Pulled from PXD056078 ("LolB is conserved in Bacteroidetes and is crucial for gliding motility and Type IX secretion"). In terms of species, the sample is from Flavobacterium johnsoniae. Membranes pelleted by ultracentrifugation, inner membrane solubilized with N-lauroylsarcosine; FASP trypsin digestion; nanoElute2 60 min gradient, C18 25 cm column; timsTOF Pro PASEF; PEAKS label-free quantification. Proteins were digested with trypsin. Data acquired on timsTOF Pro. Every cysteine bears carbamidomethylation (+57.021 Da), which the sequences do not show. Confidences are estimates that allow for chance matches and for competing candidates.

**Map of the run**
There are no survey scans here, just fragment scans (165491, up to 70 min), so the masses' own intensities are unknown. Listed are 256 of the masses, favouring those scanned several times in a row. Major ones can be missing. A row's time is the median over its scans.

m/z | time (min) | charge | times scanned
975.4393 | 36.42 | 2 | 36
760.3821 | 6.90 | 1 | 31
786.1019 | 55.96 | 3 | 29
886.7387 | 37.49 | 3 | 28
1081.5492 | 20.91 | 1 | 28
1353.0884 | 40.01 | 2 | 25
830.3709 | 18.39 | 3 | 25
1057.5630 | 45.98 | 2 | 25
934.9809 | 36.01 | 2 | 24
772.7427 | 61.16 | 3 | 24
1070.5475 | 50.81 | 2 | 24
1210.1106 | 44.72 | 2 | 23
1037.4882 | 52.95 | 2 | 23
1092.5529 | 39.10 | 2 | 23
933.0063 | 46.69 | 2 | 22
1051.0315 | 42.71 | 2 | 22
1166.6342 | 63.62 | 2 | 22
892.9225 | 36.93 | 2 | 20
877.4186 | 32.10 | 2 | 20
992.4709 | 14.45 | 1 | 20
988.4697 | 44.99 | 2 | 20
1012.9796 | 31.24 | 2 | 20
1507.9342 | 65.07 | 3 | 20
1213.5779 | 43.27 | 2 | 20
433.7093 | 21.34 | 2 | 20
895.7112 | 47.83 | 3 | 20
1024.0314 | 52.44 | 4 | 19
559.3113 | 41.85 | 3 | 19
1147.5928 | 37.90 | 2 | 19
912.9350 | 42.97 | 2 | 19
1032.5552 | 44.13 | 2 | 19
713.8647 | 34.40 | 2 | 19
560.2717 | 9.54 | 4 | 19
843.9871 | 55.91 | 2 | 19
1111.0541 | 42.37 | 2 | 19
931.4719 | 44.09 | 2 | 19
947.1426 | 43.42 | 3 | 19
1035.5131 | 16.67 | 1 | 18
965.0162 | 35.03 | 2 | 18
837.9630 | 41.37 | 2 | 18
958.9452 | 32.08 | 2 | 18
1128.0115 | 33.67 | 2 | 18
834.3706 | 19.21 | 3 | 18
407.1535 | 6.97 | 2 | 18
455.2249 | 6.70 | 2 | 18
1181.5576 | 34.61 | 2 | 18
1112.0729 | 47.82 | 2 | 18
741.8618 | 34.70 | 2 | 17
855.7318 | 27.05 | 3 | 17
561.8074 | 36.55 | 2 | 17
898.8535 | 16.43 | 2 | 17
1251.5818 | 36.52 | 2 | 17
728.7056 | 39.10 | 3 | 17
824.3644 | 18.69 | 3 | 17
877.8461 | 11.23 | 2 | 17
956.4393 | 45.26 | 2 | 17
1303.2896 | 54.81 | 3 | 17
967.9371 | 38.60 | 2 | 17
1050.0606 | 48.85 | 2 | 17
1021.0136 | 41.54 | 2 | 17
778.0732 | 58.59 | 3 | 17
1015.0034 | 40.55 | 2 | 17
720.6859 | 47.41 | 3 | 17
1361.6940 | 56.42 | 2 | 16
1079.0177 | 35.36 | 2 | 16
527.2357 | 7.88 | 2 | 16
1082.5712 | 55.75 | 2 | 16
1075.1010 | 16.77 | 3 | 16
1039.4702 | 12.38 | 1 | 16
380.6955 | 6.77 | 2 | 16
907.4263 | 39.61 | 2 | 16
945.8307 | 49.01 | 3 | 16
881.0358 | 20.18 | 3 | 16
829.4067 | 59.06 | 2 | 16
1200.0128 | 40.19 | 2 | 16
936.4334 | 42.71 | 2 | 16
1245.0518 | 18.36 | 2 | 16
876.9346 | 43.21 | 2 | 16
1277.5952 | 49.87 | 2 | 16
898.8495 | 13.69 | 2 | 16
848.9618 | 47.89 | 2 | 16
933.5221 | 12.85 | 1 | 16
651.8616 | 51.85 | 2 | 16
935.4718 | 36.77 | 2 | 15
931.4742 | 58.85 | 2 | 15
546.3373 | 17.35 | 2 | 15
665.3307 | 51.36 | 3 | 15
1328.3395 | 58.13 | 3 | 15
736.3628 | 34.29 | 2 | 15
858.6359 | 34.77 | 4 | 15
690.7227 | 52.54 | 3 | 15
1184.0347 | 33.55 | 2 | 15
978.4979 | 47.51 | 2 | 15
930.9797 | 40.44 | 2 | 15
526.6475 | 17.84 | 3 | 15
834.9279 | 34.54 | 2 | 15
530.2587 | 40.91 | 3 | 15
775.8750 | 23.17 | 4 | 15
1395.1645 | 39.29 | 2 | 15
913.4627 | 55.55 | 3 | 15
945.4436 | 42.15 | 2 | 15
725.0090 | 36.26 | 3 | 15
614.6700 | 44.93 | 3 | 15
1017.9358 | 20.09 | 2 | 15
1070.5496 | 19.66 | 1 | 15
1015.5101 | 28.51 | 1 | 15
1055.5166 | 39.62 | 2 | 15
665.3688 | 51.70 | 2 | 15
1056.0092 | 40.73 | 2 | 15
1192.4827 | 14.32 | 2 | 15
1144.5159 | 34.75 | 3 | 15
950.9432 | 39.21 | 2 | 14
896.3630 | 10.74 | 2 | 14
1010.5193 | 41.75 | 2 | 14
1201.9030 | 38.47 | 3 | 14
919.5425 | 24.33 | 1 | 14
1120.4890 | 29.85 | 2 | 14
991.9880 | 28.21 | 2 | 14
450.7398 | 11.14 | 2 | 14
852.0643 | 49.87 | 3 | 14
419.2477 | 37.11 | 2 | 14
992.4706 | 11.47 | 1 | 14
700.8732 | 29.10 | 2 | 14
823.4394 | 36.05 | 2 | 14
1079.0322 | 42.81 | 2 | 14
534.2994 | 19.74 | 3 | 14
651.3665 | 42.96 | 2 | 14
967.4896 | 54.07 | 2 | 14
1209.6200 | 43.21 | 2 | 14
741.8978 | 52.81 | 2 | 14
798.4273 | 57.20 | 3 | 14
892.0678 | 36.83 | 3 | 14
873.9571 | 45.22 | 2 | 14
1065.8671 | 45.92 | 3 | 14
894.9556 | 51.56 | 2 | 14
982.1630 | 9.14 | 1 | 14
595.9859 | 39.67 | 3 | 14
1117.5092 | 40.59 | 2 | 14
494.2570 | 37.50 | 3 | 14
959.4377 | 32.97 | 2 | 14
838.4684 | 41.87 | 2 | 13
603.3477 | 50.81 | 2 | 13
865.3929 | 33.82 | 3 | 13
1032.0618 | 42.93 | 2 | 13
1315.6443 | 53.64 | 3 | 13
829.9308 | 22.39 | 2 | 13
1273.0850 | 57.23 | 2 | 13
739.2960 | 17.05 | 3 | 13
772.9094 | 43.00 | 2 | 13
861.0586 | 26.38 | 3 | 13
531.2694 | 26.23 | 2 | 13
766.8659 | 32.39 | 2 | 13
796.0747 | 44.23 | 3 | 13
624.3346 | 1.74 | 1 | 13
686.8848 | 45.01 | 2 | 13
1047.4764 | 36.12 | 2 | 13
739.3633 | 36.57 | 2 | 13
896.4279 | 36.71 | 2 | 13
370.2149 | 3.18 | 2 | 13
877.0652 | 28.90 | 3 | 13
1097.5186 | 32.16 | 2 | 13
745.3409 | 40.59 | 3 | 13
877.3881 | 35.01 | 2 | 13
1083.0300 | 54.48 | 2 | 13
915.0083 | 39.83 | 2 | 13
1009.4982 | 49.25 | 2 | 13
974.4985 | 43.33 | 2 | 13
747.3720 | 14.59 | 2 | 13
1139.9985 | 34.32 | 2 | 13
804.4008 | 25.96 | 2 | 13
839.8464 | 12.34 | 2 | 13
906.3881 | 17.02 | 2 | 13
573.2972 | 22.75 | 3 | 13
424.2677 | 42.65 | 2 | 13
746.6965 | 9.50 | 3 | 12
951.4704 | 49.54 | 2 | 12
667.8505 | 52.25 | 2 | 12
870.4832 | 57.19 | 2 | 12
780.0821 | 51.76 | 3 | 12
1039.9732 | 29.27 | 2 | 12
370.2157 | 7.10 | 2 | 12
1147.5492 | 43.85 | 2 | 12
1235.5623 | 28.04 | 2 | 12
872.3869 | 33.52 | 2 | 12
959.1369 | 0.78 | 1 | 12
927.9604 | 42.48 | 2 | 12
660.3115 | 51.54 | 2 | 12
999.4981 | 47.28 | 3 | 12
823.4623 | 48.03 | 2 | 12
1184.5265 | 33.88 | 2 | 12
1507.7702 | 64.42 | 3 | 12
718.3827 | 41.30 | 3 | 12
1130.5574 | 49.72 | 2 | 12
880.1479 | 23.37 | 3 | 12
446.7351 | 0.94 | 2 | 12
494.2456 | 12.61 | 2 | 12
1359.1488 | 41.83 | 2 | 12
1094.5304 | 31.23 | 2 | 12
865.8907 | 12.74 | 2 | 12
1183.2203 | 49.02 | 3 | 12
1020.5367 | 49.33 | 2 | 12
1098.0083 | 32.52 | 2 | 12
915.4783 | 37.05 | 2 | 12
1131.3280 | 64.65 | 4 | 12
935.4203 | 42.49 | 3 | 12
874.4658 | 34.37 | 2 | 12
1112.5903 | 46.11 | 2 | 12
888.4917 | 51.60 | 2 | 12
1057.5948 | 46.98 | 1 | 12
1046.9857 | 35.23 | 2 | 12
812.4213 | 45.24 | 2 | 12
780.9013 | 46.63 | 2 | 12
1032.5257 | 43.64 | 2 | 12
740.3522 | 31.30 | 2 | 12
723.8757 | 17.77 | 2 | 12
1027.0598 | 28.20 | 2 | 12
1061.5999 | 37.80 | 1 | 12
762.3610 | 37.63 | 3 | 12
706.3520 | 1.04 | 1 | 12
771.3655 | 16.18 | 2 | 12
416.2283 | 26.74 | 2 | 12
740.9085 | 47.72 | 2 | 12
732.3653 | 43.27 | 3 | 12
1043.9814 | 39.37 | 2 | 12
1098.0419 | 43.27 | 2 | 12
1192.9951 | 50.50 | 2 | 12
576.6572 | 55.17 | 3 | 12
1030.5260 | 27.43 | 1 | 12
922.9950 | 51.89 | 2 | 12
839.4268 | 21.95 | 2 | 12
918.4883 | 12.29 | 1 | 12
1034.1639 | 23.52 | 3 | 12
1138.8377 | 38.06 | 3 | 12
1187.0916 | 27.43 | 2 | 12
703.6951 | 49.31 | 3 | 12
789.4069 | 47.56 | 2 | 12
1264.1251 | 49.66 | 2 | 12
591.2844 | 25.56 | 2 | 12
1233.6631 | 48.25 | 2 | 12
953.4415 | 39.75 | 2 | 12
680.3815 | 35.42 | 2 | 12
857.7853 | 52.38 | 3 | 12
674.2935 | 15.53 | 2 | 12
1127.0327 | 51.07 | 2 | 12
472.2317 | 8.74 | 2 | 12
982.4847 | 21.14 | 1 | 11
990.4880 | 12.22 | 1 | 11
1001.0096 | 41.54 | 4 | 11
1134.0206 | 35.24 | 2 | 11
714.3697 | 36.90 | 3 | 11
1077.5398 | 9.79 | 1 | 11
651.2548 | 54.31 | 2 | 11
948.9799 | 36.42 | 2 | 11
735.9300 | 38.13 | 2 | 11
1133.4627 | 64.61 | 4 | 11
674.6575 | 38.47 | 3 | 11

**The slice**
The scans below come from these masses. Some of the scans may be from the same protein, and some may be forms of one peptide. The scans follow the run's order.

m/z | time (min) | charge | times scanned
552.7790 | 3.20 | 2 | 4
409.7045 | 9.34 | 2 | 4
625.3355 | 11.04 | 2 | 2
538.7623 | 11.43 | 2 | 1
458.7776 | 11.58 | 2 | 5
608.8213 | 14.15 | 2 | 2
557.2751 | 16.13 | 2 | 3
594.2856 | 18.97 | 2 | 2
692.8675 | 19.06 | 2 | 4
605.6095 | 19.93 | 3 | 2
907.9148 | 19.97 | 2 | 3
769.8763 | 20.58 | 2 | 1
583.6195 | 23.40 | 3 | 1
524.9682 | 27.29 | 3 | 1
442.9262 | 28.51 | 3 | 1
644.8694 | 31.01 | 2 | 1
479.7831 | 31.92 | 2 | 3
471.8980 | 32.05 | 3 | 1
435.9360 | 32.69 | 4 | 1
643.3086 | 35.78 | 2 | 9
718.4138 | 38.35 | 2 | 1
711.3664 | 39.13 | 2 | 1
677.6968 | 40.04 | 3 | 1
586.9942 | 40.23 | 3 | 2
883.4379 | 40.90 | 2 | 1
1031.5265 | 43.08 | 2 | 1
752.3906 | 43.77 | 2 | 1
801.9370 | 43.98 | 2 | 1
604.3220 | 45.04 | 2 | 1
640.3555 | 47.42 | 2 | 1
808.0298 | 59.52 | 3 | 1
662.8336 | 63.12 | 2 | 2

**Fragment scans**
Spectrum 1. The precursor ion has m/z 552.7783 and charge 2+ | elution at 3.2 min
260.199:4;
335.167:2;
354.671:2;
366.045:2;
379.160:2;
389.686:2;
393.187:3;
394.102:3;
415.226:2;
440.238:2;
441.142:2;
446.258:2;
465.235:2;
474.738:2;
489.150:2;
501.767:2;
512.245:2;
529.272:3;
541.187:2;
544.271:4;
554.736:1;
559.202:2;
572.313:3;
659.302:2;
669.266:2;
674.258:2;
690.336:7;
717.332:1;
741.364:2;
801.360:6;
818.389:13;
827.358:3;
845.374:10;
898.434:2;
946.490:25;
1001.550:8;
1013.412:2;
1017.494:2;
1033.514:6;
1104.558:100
Suggested sequence: ASKQDEADIK, probability 0.99
Interpreted peaks: 260.199 (y2); 446.258 (y4); 690.336 (y6); 818.389 (y7); 946.490 (y8); 1033.514 (y9); 415.226 (b4); 659.302 (b6); 845.374 (b8); 801.360 (y7-NH3); 465.235 (y8-NH3++); 512.245 (b5-H2O); 827.358 (b8-H2O); 544.271 (precursor-NH3++); 1104.558 (precursor)

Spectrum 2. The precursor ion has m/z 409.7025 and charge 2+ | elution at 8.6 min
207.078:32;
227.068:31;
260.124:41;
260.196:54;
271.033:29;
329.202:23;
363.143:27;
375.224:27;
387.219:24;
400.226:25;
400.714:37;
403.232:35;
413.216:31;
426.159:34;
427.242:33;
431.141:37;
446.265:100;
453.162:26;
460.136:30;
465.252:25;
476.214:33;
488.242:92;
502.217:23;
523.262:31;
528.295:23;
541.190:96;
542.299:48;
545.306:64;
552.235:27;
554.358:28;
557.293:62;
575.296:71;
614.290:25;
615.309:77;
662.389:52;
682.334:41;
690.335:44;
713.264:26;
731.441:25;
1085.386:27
Relative to scan 1, the neutral mass is about 286.15 Da lighter. The peaks in common include scan 1's y2, y4 and y6.
Suggested sequence: QDEADIK, probability 0.90
Interpreted peaks: 260.196 (y2); 375.224 (y3); 446.265 (y4); 575.296 (y5); 690.335 (y6); 557.293 (y5-H2O); 227.068 (b2-NH3); 426.159 (b4-H2O); 541.190 (b5-H2O); 431.141 (int DEAD)

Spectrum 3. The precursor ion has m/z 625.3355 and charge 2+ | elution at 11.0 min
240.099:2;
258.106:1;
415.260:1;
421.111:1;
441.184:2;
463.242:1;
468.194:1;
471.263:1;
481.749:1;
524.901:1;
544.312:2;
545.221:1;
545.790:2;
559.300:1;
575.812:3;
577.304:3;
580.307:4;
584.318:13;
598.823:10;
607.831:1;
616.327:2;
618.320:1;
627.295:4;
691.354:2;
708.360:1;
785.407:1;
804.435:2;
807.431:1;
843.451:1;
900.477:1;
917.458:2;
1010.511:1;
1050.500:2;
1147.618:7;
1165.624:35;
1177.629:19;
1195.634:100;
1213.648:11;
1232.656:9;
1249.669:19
Suggested sequence: none found

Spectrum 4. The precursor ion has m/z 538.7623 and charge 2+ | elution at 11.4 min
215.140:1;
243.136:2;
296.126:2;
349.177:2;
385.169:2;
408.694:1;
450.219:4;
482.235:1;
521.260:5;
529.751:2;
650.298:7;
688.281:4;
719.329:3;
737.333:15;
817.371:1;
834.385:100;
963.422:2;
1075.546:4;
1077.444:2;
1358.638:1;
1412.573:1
Suggested sequence: IEPSEATSDK, probability 0.99
Interpreted peaks: 349.177 (y3); 450.219 (y4); 521.260 (y5); 650.298 (y6); 737.333 (y7); 834.385 (y8); 963.422 (y9); 243.136 (b2); 719.329 (y7-H2O); 817.371 (y8-NH3); 408.694 (y8-H2O++); 215.140 (a2); 529.751 (precursor-H2O++)

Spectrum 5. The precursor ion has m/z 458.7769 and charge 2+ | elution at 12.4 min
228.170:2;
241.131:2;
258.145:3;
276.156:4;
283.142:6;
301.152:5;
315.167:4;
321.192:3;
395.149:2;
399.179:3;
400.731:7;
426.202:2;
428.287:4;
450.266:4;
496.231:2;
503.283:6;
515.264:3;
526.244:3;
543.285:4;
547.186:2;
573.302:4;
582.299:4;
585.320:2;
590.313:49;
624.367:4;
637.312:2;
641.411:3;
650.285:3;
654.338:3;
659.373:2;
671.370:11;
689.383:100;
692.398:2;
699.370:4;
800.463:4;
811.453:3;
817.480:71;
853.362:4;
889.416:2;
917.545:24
Suggested sequence: VKVSNLEK, probability 0.99
Interpreted peaks: 276.156 (y2); 503.283 (y4); 590.313 (y5); 689.383 (y6); 817.480 (y7); 228.170 (b2); 258.145 (y2-H2O); 671.370 (y6-H2O); 400.731 (y7-NH3++); 624.367 (b6-NH3); 450.266 (precursor-NH3++); 283.142 (int VSN-H2O); 301.152 (int VSN); 315.167 (int SNL)

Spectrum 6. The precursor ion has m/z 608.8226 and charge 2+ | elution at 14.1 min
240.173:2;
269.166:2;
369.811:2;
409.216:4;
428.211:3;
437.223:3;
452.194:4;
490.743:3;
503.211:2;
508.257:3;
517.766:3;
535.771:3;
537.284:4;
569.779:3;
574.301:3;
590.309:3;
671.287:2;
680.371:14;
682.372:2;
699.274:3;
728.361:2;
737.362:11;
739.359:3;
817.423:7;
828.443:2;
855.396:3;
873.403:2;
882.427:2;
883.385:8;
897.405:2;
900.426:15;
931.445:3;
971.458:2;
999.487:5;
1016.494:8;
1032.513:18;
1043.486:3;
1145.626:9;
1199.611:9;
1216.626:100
Suggested sequence: ALTNHAEYVAK, probability 0.99
Interpreted peaks: 680.371 (y6); 817.423 (y7); 409.216 (y7++); 1032.513 (y9); 537.284 (b5); 737.362 (b7); 900.426 (b8); 999.487 (b9); 535.771 (b10++); 508.257 (y9-NH3++); 590.309 (b6-H2O); 882.427 (b8-H2O); 883.385 (b8-NH3); 452.194 (int NHAE)

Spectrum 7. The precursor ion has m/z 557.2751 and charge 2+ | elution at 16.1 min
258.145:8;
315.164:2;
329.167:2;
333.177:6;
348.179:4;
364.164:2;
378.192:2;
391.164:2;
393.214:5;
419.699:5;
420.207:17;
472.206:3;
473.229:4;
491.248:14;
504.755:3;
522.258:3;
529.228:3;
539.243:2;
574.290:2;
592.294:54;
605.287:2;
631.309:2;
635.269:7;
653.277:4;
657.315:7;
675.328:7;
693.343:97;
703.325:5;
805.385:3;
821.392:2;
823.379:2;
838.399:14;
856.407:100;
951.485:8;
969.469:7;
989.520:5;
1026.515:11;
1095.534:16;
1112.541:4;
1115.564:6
Suggested sequence: SGLYTTASEGK, probability 0.99
Interpreted peaks: 333.177 (y3); 420.207 (y4); 491.248 (y5); 592.294 (y6); 693.343 (y7); 856.407 (y8); 1026.515 (y10); 258.145 (b3); 522.258 (b5); 315.164 (y3-H2O); 574.290 (y6-H2O); 675.328 (y7-H2O); 838.399 (y8-H2O); 419.699 (y8-H2O++); 951.485 (y9-H2O); 504.755 (y10-H2O++); 605.287 (b6-H2O)

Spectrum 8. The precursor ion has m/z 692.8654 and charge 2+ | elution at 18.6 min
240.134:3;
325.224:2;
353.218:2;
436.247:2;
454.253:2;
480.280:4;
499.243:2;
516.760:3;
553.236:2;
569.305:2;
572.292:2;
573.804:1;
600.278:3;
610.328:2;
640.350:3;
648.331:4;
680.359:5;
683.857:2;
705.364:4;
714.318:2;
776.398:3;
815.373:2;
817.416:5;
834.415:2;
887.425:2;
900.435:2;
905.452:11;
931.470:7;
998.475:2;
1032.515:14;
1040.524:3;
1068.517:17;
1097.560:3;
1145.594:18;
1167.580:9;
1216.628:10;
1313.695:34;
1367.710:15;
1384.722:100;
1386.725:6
Against scan 6, the neutral mass is about 168.09 Da heavier. Shared peaks include that scan's y6, y7 and y9. Moved by the same mass: scan 6's b5 to 705.364 (b7 here), b7 to 905.452 (b9 here), b8 to 1068.517 (b10 here), b9 to 1167.580 (b11 here).
Suggested sequence: APALTNHAEYVAK, probability 0.99
Interpreted peaks: 480.280 (y4); 680.359 (y6); 817.416 (y7); 931.470 (y8); 1032.515 (y9); 516.760 (y9++); 1145.594 (y10); 1216.628 (y11); 1313.695 (y12); 240.134 (b3); 353.218 (b4); 705.364 (b7); 776.398 (b8); 905.452 (b9); 1068.517 (b10); 1167.580 (b11); 648.331 (y12-H2O++); 436.247 (b5-H2O); 887.425 (b9-H2O); 325.224 (a4); 683.857 (precursor-H2O++); 1384.722 (precursor)

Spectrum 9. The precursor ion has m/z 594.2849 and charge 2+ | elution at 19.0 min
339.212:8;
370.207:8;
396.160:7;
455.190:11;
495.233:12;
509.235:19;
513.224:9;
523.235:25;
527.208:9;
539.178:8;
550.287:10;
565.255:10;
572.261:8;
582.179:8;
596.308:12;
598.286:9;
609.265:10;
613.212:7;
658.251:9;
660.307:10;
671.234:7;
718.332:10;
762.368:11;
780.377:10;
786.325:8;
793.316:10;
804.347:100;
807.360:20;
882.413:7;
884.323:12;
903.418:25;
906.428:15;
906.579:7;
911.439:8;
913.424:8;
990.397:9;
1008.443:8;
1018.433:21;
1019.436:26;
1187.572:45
Suggested sequence: GINVSGHNMMK, probability 0.99
Interpreted peaks: 523.235 (y4); 660.307 (y5); 804.347 (y7); 903.418 (y8); 509.235 (y9++); 786.325 (y7-H2O); 762.368 (b8-NH3); 1187.572 (precursor); 396.160 (int SGHN)

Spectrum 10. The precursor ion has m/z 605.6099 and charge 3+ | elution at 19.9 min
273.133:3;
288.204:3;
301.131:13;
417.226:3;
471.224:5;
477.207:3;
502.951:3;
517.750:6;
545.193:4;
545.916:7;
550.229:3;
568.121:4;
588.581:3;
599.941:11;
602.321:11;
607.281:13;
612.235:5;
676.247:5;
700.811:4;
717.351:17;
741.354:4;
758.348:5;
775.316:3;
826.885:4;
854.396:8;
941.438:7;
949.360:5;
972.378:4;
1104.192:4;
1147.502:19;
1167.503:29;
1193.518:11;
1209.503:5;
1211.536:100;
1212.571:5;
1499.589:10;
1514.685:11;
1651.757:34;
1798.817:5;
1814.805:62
Suggested sequence: YHDEMVVSHDANEIR, probability 0.99
Interpreted peaks: 288.204 (y2); 602.321 (y5); 717.351 (y6); 854.396 (y7); 941.438 (y8); 471.224 (y8++); 1514.685 (y13); 1651.757 (y14); 301.131 (b2); 545.193 (b4); 676.247 (b5); 775.316 (b6); 273.133 (a2); 599.941 (precursor-NH3+++); 1814.805 (precursor)

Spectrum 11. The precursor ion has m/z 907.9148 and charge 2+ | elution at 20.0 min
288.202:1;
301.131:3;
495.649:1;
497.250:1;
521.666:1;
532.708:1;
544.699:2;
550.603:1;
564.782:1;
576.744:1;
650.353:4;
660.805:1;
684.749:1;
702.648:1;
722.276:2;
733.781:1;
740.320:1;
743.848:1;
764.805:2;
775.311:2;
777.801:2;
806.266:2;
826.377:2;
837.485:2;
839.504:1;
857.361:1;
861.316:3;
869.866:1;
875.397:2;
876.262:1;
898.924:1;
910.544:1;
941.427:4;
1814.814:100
Same neutral mass as scan 10, in a different charge state and at about the same time. The peaks in common include that scan's b2, b6, y2 and y8.
Suggested sequence: YHDEMVVSHDANEIR, probability 0.90
Interpreted peaks: 288.202 (y2); 941.427 (y8); 826.377 (y14++); 301.131 (b2); 775.311 (b6); 1814.814 (precursor)

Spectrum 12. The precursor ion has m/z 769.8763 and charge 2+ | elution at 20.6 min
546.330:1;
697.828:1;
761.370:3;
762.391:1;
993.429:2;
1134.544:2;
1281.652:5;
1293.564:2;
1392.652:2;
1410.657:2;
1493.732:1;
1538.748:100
Suggested sequence: WAFDKETDKGDVK, probability 0.99
Interpreted peaks: 546.330 (y5); 762.391 (y7); 1134.544 (y10); 1281.652 (y11); 993.429 (b8); 1293.564 (b11); 1392.652 (b12); 761.370 (precursor-NH3++); 1538.748 (precursor)

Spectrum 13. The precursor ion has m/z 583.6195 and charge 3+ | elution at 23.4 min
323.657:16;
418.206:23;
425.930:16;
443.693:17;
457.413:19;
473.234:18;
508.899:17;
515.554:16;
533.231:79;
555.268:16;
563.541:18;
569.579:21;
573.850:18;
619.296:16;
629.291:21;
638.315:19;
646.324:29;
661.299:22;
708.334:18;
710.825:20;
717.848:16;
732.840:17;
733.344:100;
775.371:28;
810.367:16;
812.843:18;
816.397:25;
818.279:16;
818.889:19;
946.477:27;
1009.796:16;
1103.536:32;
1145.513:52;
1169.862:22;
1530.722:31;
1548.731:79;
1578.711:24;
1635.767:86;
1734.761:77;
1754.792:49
Suggested sequence: ISQFKPDEASIDENR, probability 0.99
Interpreted peaks: 418.206 (y3); 533.231 (y4); 646.324 (y5); 323.657 (y5++); 733.344 (y6); 1145.513 (y10); 710.825 (y12++); 1548.731 (y13); 1635.767 (y14); 473.234 (b8++); 1103.536 (b10); 629.291 (y5-NH3); 1530.722 (y13-H2O)

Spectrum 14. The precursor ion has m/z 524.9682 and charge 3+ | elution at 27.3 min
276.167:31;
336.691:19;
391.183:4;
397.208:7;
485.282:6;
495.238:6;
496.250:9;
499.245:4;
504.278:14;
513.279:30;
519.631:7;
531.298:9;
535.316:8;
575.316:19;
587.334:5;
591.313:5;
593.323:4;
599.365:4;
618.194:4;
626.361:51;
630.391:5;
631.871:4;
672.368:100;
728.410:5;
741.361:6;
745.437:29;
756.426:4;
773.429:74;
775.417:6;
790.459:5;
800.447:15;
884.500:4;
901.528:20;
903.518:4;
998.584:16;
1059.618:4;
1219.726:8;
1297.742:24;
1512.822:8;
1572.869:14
Suggested sequence: QRVEIFKPAIDTR, probability 0.99
Interpreted peaks: 276.167 (y2); 504.278 (y4); 575.316 (y5); 672.368 (y6); 336.691 (y6++); 800.447 (y7); 513.279 (b4); 626.361 (b5); 773.429 (b6); 901.528 (b7); 998.584 (b8); 535.316 (b9++); 1297.742 (b11); 496.250 (b4-NH3); 884.500 (b7-NH3); 485.282 (a4); 745.437 (a6); 397.208 (int PAID)

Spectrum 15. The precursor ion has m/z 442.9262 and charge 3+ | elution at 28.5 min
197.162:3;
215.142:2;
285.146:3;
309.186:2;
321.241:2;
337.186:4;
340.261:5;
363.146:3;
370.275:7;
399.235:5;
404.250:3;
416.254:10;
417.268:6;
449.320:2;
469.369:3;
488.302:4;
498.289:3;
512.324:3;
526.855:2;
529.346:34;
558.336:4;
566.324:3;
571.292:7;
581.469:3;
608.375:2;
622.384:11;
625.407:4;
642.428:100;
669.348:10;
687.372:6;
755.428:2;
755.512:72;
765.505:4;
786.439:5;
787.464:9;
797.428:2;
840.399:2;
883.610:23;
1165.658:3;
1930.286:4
Suggested sequence: ELGLKVEGPVSAK, probability 0.90
Interpreted peaks: 404.250 (y4); 687.372 (y7); 786.439 (y8); 669.348 (y7-H2O); 622.384 (b6-H2O); 215.142 (a2)

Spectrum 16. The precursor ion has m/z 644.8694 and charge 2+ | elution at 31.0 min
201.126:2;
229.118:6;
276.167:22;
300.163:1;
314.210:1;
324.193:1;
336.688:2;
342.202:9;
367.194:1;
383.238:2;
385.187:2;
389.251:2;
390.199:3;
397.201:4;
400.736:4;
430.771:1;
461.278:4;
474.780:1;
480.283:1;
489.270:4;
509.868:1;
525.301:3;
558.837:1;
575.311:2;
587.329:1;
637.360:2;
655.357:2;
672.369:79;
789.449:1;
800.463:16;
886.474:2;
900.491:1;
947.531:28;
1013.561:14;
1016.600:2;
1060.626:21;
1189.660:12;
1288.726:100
Against scan 14, this peptide measures about 284.16 Da lighter. Shared peaks include scan 14's y2, y5, y6, y6++ and y7. Shifted by that mass: scan 14's b4 to 229.118 (b2 here), b5 to 342.202 (b3 here), b6 to 489.270 (b4 here), b11 to 1013.561 (b9 here).
Suggested sequence: VEIFKPAIDTR, probability 0.99
Interpreted peaks: 276.167 (y2); 575.311 (y5); 672.369 (y6); 336.688 (y6++); 800.463 (y7); 400.736 (y7++); 947.531 (y8); 1060.626 (y9); 1189.660 (y10); 229.118 (b2); 342.202 (b3); 489.270 (b4); 1013.561 (b9); 324.193 (b3-H2O); 201.126 (a2); 314.210 (a3); 461.278 (a4); 1288.726 (precursor)

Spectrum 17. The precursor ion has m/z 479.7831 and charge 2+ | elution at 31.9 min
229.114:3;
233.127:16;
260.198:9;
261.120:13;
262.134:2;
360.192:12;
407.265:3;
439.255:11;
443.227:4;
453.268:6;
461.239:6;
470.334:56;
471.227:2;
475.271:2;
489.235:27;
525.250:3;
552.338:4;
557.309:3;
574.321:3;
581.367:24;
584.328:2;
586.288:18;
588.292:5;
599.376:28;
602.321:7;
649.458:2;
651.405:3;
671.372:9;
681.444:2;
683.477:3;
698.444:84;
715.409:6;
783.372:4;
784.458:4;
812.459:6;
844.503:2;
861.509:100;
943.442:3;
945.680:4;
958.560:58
Suggested sequence: PYVEPILK, probability 0.99
Interpreted peaks: 260.198 (y2); 470.334 (y4); 599.376 (y5); 698.444 (y6); 861.509 (y7); 360.192 (b3); 489.235 (b4); 586.288 (b5); 812.459 (b7); 581.367 (y5-H2O); 471.227 (b4-H2O); 233.127 (a2); 461.239 (a4); 784.458 (a7); 958.560 (precursor); 439.255 (int VEPI); 453.268 (int EPIL)

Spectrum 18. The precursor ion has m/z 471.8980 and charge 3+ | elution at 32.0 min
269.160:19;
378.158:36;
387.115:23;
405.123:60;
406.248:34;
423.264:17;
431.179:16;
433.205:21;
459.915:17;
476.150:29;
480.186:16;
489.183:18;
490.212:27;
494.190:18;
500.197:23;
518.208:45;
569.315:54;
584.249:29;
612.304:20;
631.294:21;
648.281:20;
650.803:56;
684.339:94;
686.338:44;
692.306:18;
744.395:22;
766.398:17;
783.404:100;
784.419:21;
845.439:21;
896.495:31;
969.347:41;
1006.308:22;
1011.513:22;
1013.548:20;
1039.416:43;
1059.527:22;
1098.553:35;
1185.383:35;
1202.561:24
Suggested sequence: ISDSDIVDYMKK, probability 0.90
Interpreted peaks: 406.248 (y3); 569.315 (y4); 684.339 (y5); 783.404 (y6); 896.495 (y7); 1011.513 (y8); 1098.553 (y9); 650.803 (y11++); 518.208 (b5); 631.294 (b6); 500.197 (b5-H2O); 490.212 (a5); 405.123 (int SDSD); 431.179 (int DSDI)

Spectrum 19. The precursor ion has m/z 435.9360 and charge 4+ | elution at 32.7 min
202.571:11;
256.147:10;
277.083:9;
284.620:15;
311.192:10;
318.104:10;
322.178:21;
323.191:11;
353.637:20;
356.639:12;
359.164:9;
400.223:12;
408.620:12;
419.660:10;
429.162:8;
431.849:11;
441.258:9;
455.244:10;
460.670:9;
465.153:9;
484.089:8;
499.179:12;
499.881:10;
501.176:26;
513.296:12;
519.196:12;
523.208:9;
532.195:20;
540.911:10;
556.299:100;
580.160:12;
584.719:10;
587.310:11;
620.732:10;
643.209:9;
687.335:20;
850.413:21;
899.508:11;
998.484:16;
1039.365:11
Suggested sequence: unassigned

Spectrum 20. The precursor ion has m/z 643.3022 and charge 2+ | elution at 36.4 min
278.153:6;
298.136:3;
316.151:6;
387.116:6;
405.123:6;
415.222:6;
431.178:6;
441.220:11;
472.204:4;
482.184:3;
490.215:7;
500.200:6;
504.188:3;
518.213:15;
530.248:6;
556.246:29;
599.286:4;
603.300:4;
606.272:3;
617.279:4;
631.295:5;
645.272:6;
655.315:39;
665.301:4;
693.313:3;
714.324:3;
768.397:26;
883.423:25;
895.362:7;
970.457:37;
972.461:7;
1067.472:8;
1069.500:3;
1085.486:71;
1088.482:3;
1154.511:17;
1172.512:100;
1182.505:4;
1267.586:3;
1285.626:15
Against scan 18, this peptide measures about 128.08 Da lighter. Recurring here: scan 18's b5 and b6. Shifted by that mass: that scan's y5 to 556.246 (y4 here), y6 to 655.315 (y5 here), y7 to 768.397 (y6 here), y8 to 883.423 (y7 here), y9 to 970.457 (y8 here).
Suggested sequence: ISDSDIVDYMK, probability 0.99
Interpreted peaks: 278.153 (y2); 441.220 (y3); 556.246 (y4); 655.315 (y5); 768.397 (y6); 883.423 (y7); 970.457 (y8); 1085.486 (y9); 1172.512 (y10); 316.151 (b3); 518.213 (b5); 631.295 (b6); 1067.472 (y9-H2O); 1154.511 (y10-H2O); 298.136 (b3-H2O); 500.200 (b5-H2O); 490.215 (a5); 603.300 (a6); 405.123 (int SDSD); 415.222 (int SDIV); 431.178 (int DSDI)

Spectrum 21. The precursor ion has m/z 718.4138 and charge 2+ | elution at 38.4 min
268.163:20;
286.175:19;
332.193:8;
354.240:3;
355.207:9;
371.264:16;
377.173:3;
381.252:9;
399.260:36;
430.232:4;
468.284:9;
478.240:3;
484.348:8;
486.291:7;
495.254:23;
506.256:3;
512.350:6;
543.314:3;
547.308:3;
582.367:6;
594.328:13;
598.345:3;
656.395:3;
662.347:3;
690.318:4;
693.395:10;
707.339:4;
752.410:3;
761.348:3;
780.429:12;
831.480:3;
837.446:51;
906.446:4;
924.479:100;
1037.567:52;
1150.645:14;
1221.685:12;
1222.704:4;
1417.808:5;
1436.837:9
Suggested sequence: ITALLSGSVVYNAK, probability 0.99
Interpreted peaks: 332.193 (y3); 495.254 (y4); 594.328 (y5); 693.395 (y6); 780.429 (y7); 837.446 (y8); 924.479 (y9); 1037.567 (y10); 1150.645 (y11); 1221.685 (y12); 286.175 (b3); 399.260 (b4); 512.350 (b5); 656.395 (b7); 268.163 (b3-H2O); 381.252 (b4-H2O); 371.264 (a4); 484.348 (a5)

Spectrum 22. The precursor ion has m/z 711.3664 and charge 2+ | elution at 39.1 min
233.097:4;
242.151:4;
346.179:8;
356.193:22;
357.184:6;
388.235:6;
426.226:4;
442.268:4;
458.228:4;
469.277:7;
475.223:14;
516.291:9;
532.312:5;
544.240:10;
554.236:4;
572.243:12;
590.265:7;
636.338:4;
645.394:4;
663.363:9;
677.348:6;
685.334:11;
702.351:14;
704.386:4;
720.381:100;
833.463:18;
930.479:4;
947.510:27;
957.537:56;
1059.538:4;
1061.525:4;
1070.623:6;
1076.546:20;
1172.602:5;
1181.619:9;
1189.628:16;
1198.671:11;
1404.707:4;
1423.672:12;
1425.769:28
Suggested sequence: TMLENIGFQNVR, probability 0.99
Interpreted peaks: 388.235 (y3); 516.291 (y4); 663.363 (y5); 720.381 (y6); 833.463 (y7); 947.510 (y8); 1076.546 (y9); 1189.628 (y10); 233.097 (b2); 346.179 (b3); 475.223 (b4); 702.351 (b6); 930.479 (y8-NH3); 1059.538 (y9-NH3); 1172.602 (y10-NH3); 572.243 (b5-NH3); 685.334 (b6-NH3)

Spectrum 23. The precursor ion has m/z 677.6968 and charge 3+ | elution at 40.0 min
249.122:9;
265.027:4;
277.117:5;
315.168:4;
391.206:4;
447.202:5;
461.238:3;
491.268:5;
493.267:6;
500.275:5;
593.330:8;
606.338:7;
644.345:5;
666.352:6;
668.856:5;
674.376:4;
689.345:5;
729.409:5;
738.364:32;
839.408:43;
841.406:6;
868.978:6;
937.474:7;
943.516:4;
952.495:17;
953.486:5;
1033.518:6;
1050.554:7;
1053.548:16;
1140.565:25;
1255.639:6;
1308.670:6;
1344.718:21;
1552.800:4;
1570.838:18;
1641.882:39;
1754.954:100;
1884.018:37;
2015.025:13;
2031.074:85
Suggested sequence: FELANIGHVIAQYKGENK, probability 0.90
Interpreted peaks: 738.364 (y6); 937.474 (y8); 1050.554 (y9); 1570.838 (y14); 1754.954 (y16); 1884.018 (y17); 277.117 (b2); 461.238 (b4); 491.268 (b9++); 1641.882 (b15); 1033.518 (y9-NH3); 1552.800 (y14-H2O); 868.978 (y16-H2O++); 249.122 (a2); 2031.074 (precursor); 315.168 (int KGE)
Another precursor seems to contribute: LTSTITGVEMFR/2 at m/z 677.86, with 674.376 (b7); 839.408 (y7); 952.495 (y8); 1140.565 (y10)

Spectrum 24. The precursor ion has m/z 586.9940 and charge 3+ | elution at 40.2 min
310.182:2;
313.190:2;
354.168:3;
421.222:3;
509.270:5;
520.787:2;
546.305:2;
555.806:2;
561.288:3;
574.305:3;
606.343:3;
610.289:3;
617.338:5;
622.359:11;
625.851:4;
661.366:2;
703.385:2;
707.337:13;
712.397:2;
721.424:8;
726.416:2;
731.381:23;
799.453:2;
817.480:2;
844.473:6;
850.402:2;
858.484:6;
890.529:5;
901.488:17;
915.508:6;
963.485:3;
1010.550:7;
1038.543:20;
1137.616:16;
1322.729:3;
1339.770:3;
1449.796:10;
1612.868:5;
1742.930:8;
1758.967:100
Suggested sequence: RFELANIGHVIAQYK, probability 0.99
Interpreted peaks: 310.182 (y2); 509.270 (y4); 622.359 (y5); 721.424 (y6); 858.484 (y7); 915.508 (y8); 546.305 (b4); 617.338 (b5); 731.381 (b6); 844.473 (b7); 901.488 (b8); 1038.543 (b9); 1137.616 (b10); 625.851 (b11++); 661.366 (b12++); 1449.796 (b13); 1612.868 (b14); 703.385 (a6); 1010.550 (a9); 1758.967 (precursor)

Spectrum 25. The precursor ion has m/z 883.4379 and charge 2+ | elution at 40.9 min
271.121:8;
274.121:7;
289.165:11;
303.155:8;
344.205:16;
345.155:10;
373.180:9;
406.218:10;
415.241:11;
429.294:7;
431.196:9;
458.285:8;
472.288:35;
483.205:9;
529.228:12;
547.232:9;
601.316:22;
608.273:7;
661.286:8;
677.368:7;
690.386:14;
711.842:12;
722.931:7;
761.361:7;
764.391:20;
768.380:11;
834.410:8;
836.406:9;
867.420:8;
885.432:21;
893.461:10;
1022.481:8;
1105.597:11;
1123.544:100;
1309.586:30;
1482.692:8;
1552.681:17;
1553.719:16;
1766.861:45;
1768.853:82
Suggested sequence: LVMLGETEEYEPLSR, probability 0.99
Interpreted peaks: 472.288 (y4); 764.391 (y6); 1022.481 (y8); 1123.544 (y9); 1309.586 (y11); 711.842 (y12++); 1553.719 (y13); 344.205 (b3); 431.196 (int MLGE)

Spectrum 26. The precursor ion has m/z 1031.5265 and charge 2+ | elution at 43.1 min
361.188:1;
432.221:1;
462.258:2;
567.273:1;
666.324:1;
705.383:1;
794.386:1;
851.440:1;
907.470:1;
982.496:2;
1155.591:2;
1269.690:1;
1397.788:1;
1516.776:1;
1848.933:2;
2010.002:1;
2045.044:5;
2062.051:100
Suggested sequence: VNFAYAGALYSSIKDSEVK, probability 0.90
Interpreted peaks: 462.258 (y4); 705.383 (y6); 1155.591 (y10); 851.440 (y16++); 1848.933 (y17); 361.188 (b3); 432.221 (b4); 666.324 (b6); 794.386 (b8); 907.470 (b9); 2062.051 (precursor)

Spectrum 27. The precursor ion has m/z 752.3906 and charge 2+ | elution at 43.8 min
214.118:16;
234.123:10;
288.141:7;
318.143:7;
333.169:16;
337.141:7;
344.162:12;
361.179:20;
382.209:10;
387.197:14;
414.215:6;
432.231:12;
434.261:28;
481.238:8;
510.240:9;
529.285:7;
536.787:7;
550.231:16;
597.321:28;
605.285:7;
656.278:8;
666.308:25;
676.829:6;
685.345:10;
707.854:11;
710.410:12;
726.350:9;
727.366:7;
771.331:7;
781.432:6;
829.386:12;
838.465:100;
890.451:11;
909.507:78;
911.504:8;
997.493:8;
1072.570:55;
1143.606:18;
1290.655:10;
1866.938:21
Relative to scan 26, this peptide measures about 558.27 Da lighter. The peaks in common include scan 26's b4. Moved by the same mass: scan 26's y10 to 597.321 (y5 here), y17 to 1290.655 (y12 here).
Suggested sequence: VNFAYAGALYSSIK, probability 0.99
Interpreted peaks: 434.261 (y4); 597.321 (y5); 710.410 (y6); 781.432 (y7); 838.465 (y8); 909.507 (y9); 1072.570 (y10); 536.787 (y10++); 1143.606 (y11); 1290.655 (y12); 214.118 (b2); 432.231 (b4); 344.162 (b3-NH3); 414.215 (b4-H2O); 890.451 (b9-NH3)

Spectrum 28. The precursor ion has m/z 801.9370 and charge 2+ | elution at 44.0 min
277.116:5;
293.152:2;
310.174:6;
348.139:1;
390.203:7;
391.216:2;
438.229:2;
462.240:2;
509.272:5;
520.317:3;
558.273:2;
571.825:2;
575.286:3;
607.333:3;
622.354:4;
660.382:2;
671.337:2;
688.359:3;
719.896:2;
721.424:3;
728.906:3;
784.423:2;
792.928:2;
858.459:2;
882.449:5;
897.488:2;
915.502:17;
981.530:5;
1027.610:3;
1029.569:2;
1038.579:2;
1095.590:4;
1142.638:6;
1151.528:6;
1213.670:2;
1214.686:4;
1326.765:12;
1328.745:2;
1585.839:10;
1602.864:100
Against scan 24, this peptide measures about 156.10 Da lighter. Shared peaks include that scan's y2, y4, y5, y6 and y8. Shifted by that mass: that scan's b4 to 390.203 (b3 here), b6 to 575.286 (b5 here), b7 to 688.359 (b6 here), b9 to 882.449 (b8 here), b10 to 981.530 (b9 here).
Suggested sequence: FELANIGHVIAQYK, probability 0.99
Interpreted peaks: 310.174 (y2); 438.229 (y3); 509.272 (y4); 622.354 (y5); 721.424 (y6); 915.502 (y8); 1142.638 (y10); 571.825 (y10++); 1213.670 (y11); 607.333 (y11++); 1326.765 (y12); 277.116 (b2); 390.203 (b3); 575.286 (b5); 688.359 (b6); 882.449 (b8); 981.530 (b9); 293.152 (y2-NH3); 719.896 (y13-NH3++); 671.337 (b6-NH3); 792.928 (precursor-H2O++); 1602.864 (precursor)

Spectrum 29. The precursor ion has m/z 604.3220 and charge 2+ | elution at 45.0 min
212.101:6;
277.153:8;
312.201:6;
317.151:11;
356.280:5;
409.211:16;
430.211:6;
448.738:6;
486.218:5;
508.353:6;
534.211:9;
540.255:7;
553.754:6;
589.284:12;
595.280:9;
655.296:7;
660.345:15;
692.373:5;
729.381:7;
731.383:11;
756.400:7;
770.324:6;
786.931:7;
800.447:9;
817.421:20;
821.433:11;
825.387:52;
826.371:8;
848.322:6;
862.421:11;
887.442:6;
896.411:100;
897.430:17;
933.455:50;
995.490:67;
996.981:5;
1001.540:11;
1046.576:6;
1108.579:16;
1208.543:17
Suggested sequence: VIVAGLDMDFK, probability 0.99
Interpreted peaks: 409.211 (y3); 540.255 (y4); 825.387 (y7); 995.490 (y9); 1108.579 (y10); 277.153 (y2-NH3)

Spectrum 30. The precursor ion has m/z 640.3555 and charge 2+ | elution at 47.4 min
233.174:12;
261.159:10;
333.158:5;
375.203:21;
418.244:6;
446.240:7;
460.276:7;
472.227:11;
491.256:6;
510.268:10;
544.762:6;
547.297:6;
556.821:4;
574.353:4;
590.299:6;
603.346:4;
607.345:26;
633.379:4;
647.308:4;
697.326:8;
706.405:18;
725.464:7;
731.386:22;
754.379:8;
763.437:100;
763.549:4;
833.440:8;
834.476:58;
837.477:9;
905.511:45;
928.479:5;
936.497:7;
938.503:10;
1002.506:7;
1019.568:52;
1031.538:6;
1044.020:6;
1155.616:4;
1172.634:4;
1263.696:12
Suggested sequence: FLNAAGVFDVVK, probability 0.99
Interpreted peaks: 460.276 (y4); 607.345 (y5); 706.405 (y6); 763.437 (y7); 834.476 (y8); 905.511 (y9); 261.159 (b2); 375.203 (b3); 446.240 (b4); 418.244 (a4)

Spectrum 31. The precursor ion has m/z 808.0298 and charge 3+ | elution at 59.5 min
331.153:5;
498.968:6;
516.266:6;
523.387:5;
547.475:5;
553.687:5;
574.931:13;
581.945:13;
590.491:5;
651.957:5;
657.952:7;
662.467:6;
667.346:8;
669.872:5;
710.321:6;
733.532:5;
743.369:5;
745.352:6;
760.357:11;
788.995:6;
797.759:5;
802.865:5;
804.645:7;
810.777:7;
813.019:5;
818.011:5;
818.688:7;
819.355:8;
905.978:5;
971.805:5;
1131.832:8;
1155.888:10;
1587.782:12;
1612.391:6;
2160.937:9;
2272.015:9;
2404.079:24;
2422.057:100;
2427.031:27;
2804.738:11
Suggested sequence: unknown

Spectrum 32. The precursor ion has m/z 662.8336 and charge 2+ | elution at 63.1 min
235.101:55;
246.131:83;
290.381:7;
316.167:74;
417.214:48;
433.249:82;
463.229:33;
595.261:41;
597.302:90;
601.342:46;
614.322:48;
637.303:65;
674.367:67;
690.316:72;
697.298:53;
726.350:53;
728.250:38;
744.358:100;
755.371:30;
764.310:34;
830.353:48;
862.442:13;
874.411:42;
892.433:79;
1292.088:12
Suggested sequence: not identified

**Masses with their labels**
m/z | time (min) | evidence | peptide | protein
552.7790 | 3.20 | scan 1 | ASKQDEADIK | Periplasmic chaperone PpiD (A0A1M6QR55)
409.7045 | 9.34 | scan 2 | QDEADIK | Periplasmic chaperone PpiD (A0A1M6QR55)
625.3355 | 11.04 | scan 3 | unlabelled | -
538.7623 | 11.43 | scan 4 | IEPSEATSDK | Periplasmic chaperone PpiD (A0A1M6QR55)
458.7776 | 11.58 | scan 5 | VKVSNLEK | Periplasmic chaperone PpiD (A0A1M6QR55)
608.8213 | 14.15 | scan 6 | ALTNHAEYVAK | Periplasmic chaperone PpiD (A0A1M6QR55)
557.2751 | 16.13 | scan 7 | SGLYTTASEGK | Periplasmic chaperone PpiD (A0A1M6QR55)
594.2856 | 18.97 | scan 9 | GINVSGHNMMK | Uncharacterized conserved protein, DUF1697 family (A0A1M5SM37)
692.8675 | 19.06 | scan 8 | APALTNHAEYVAK | Periplasmic chaperone PpiD (A0A1M6QR55)
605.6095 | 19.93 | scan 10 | YHDEMVVSHDANEIR | tdk
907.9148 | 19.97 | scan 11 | YHDEMVVSHDANEIR | tdk
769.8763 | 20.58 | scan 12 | WAFDKETDKGDVK | Periplasmic chaperone PpiD (A0A1M6QR55)
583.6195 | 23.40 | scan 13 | ISQFKPDEASIDENR | Uncharacterized conserved protein, DUF1697 family (A0A1M5SM37)
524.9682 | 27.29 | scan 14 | QRVEIFKPAIDTR | tdk
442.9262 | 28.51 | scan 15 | ELGLKVEGPVSAK | Periplasmic chaperone PpiD (A0A1M6QR55)
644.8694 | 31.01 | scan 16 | VEIFKPAIDTR | tdk
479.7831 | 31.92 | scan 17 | PYVEPILK | Periplasmic chaperone PpiD (A0A1M6QR55)
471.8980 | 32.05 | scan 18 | ISDSDIVDYMKK | Periplasmic chaperone PpiD (A0A1M6QR55)
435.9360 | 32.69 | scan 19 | unlabelled | -
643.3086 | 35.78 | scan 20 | ISDSDIVDYMK | Periplasmic chaperone PpiD (A0A1M6QR55)
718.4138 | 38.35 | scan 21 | ITALLSGSVVYNAK | Periplasmic chaperone PpiD (A0A1M6QR55)
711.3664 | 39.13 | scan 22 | TMLENIGFQNVR | Uncharacterized conserved protein, DUF1697 family (A0A1M5SM37)
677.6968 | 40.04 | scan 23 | FELANIGHVIAQYKGENK | Periplasmic chaperone PpiD (A0A1M6QR55)
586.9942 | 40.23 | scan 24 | RFELANIGHVIAQYK | Periplasmic chaperone PpiD (A0A1M6QR55)
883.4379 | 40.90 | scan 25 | LVMLGETEEYEPLSR | tdk
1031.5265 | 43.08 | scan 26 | VNFAYAGALYSSIKDSEVK | Periplasmic chaperone PpiD (A0A1M6QR55)
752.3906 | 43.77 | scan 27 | VNFAYAGALYSSIK | Periplasmic chaperone PpiD (A0A1M6QR55)
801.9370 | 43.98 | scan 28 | FELANIGHVIAQYK | Periplasmic chaperone PpiD (A0A1M6QR55)
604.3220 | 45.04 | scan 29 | VIVAGLDMDFK | tdk
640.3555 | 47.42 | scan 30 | FLNAAGVFDVVK | Periplasmic chaperone PpiD (A0A1M6QR55)
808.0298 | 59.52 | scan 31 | unlabelled | -
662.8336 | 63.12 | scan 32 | unlabelled | -

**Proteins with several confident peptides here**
- Scans 1, 2, 4, 5, 6, 7, 8, 12, 15, 17, 18, 20, 21, 23, 24, 26, 27, 28 and 30: 19 peptides of Periplasmic chaperone PpiD (SAMN05444388_101527, A0A1M6QR55). These scans cover residues 58-65, 121-132, 169-179, 189-219, 241-250, 253-266, 461-470, 493-505, 523-554, 565-572 and 656-668 of its 699 residues.
- Scans 9, 13 and 22: 3 peptides of Uncharacterized conserved protein, DUF1697 family (SAMN05444388_11050, A0A1M5SM37). These scans cover residues 10-20, 26-37 and 121-135 of its 179 residues.
- Scans 10, 11, 14, 16, 25 and 29: 5 peptides of Thymidine kinase (tdk, A5FME9). These scans cover residues 43-70, 116-126 and 169-183 of its 194 residues.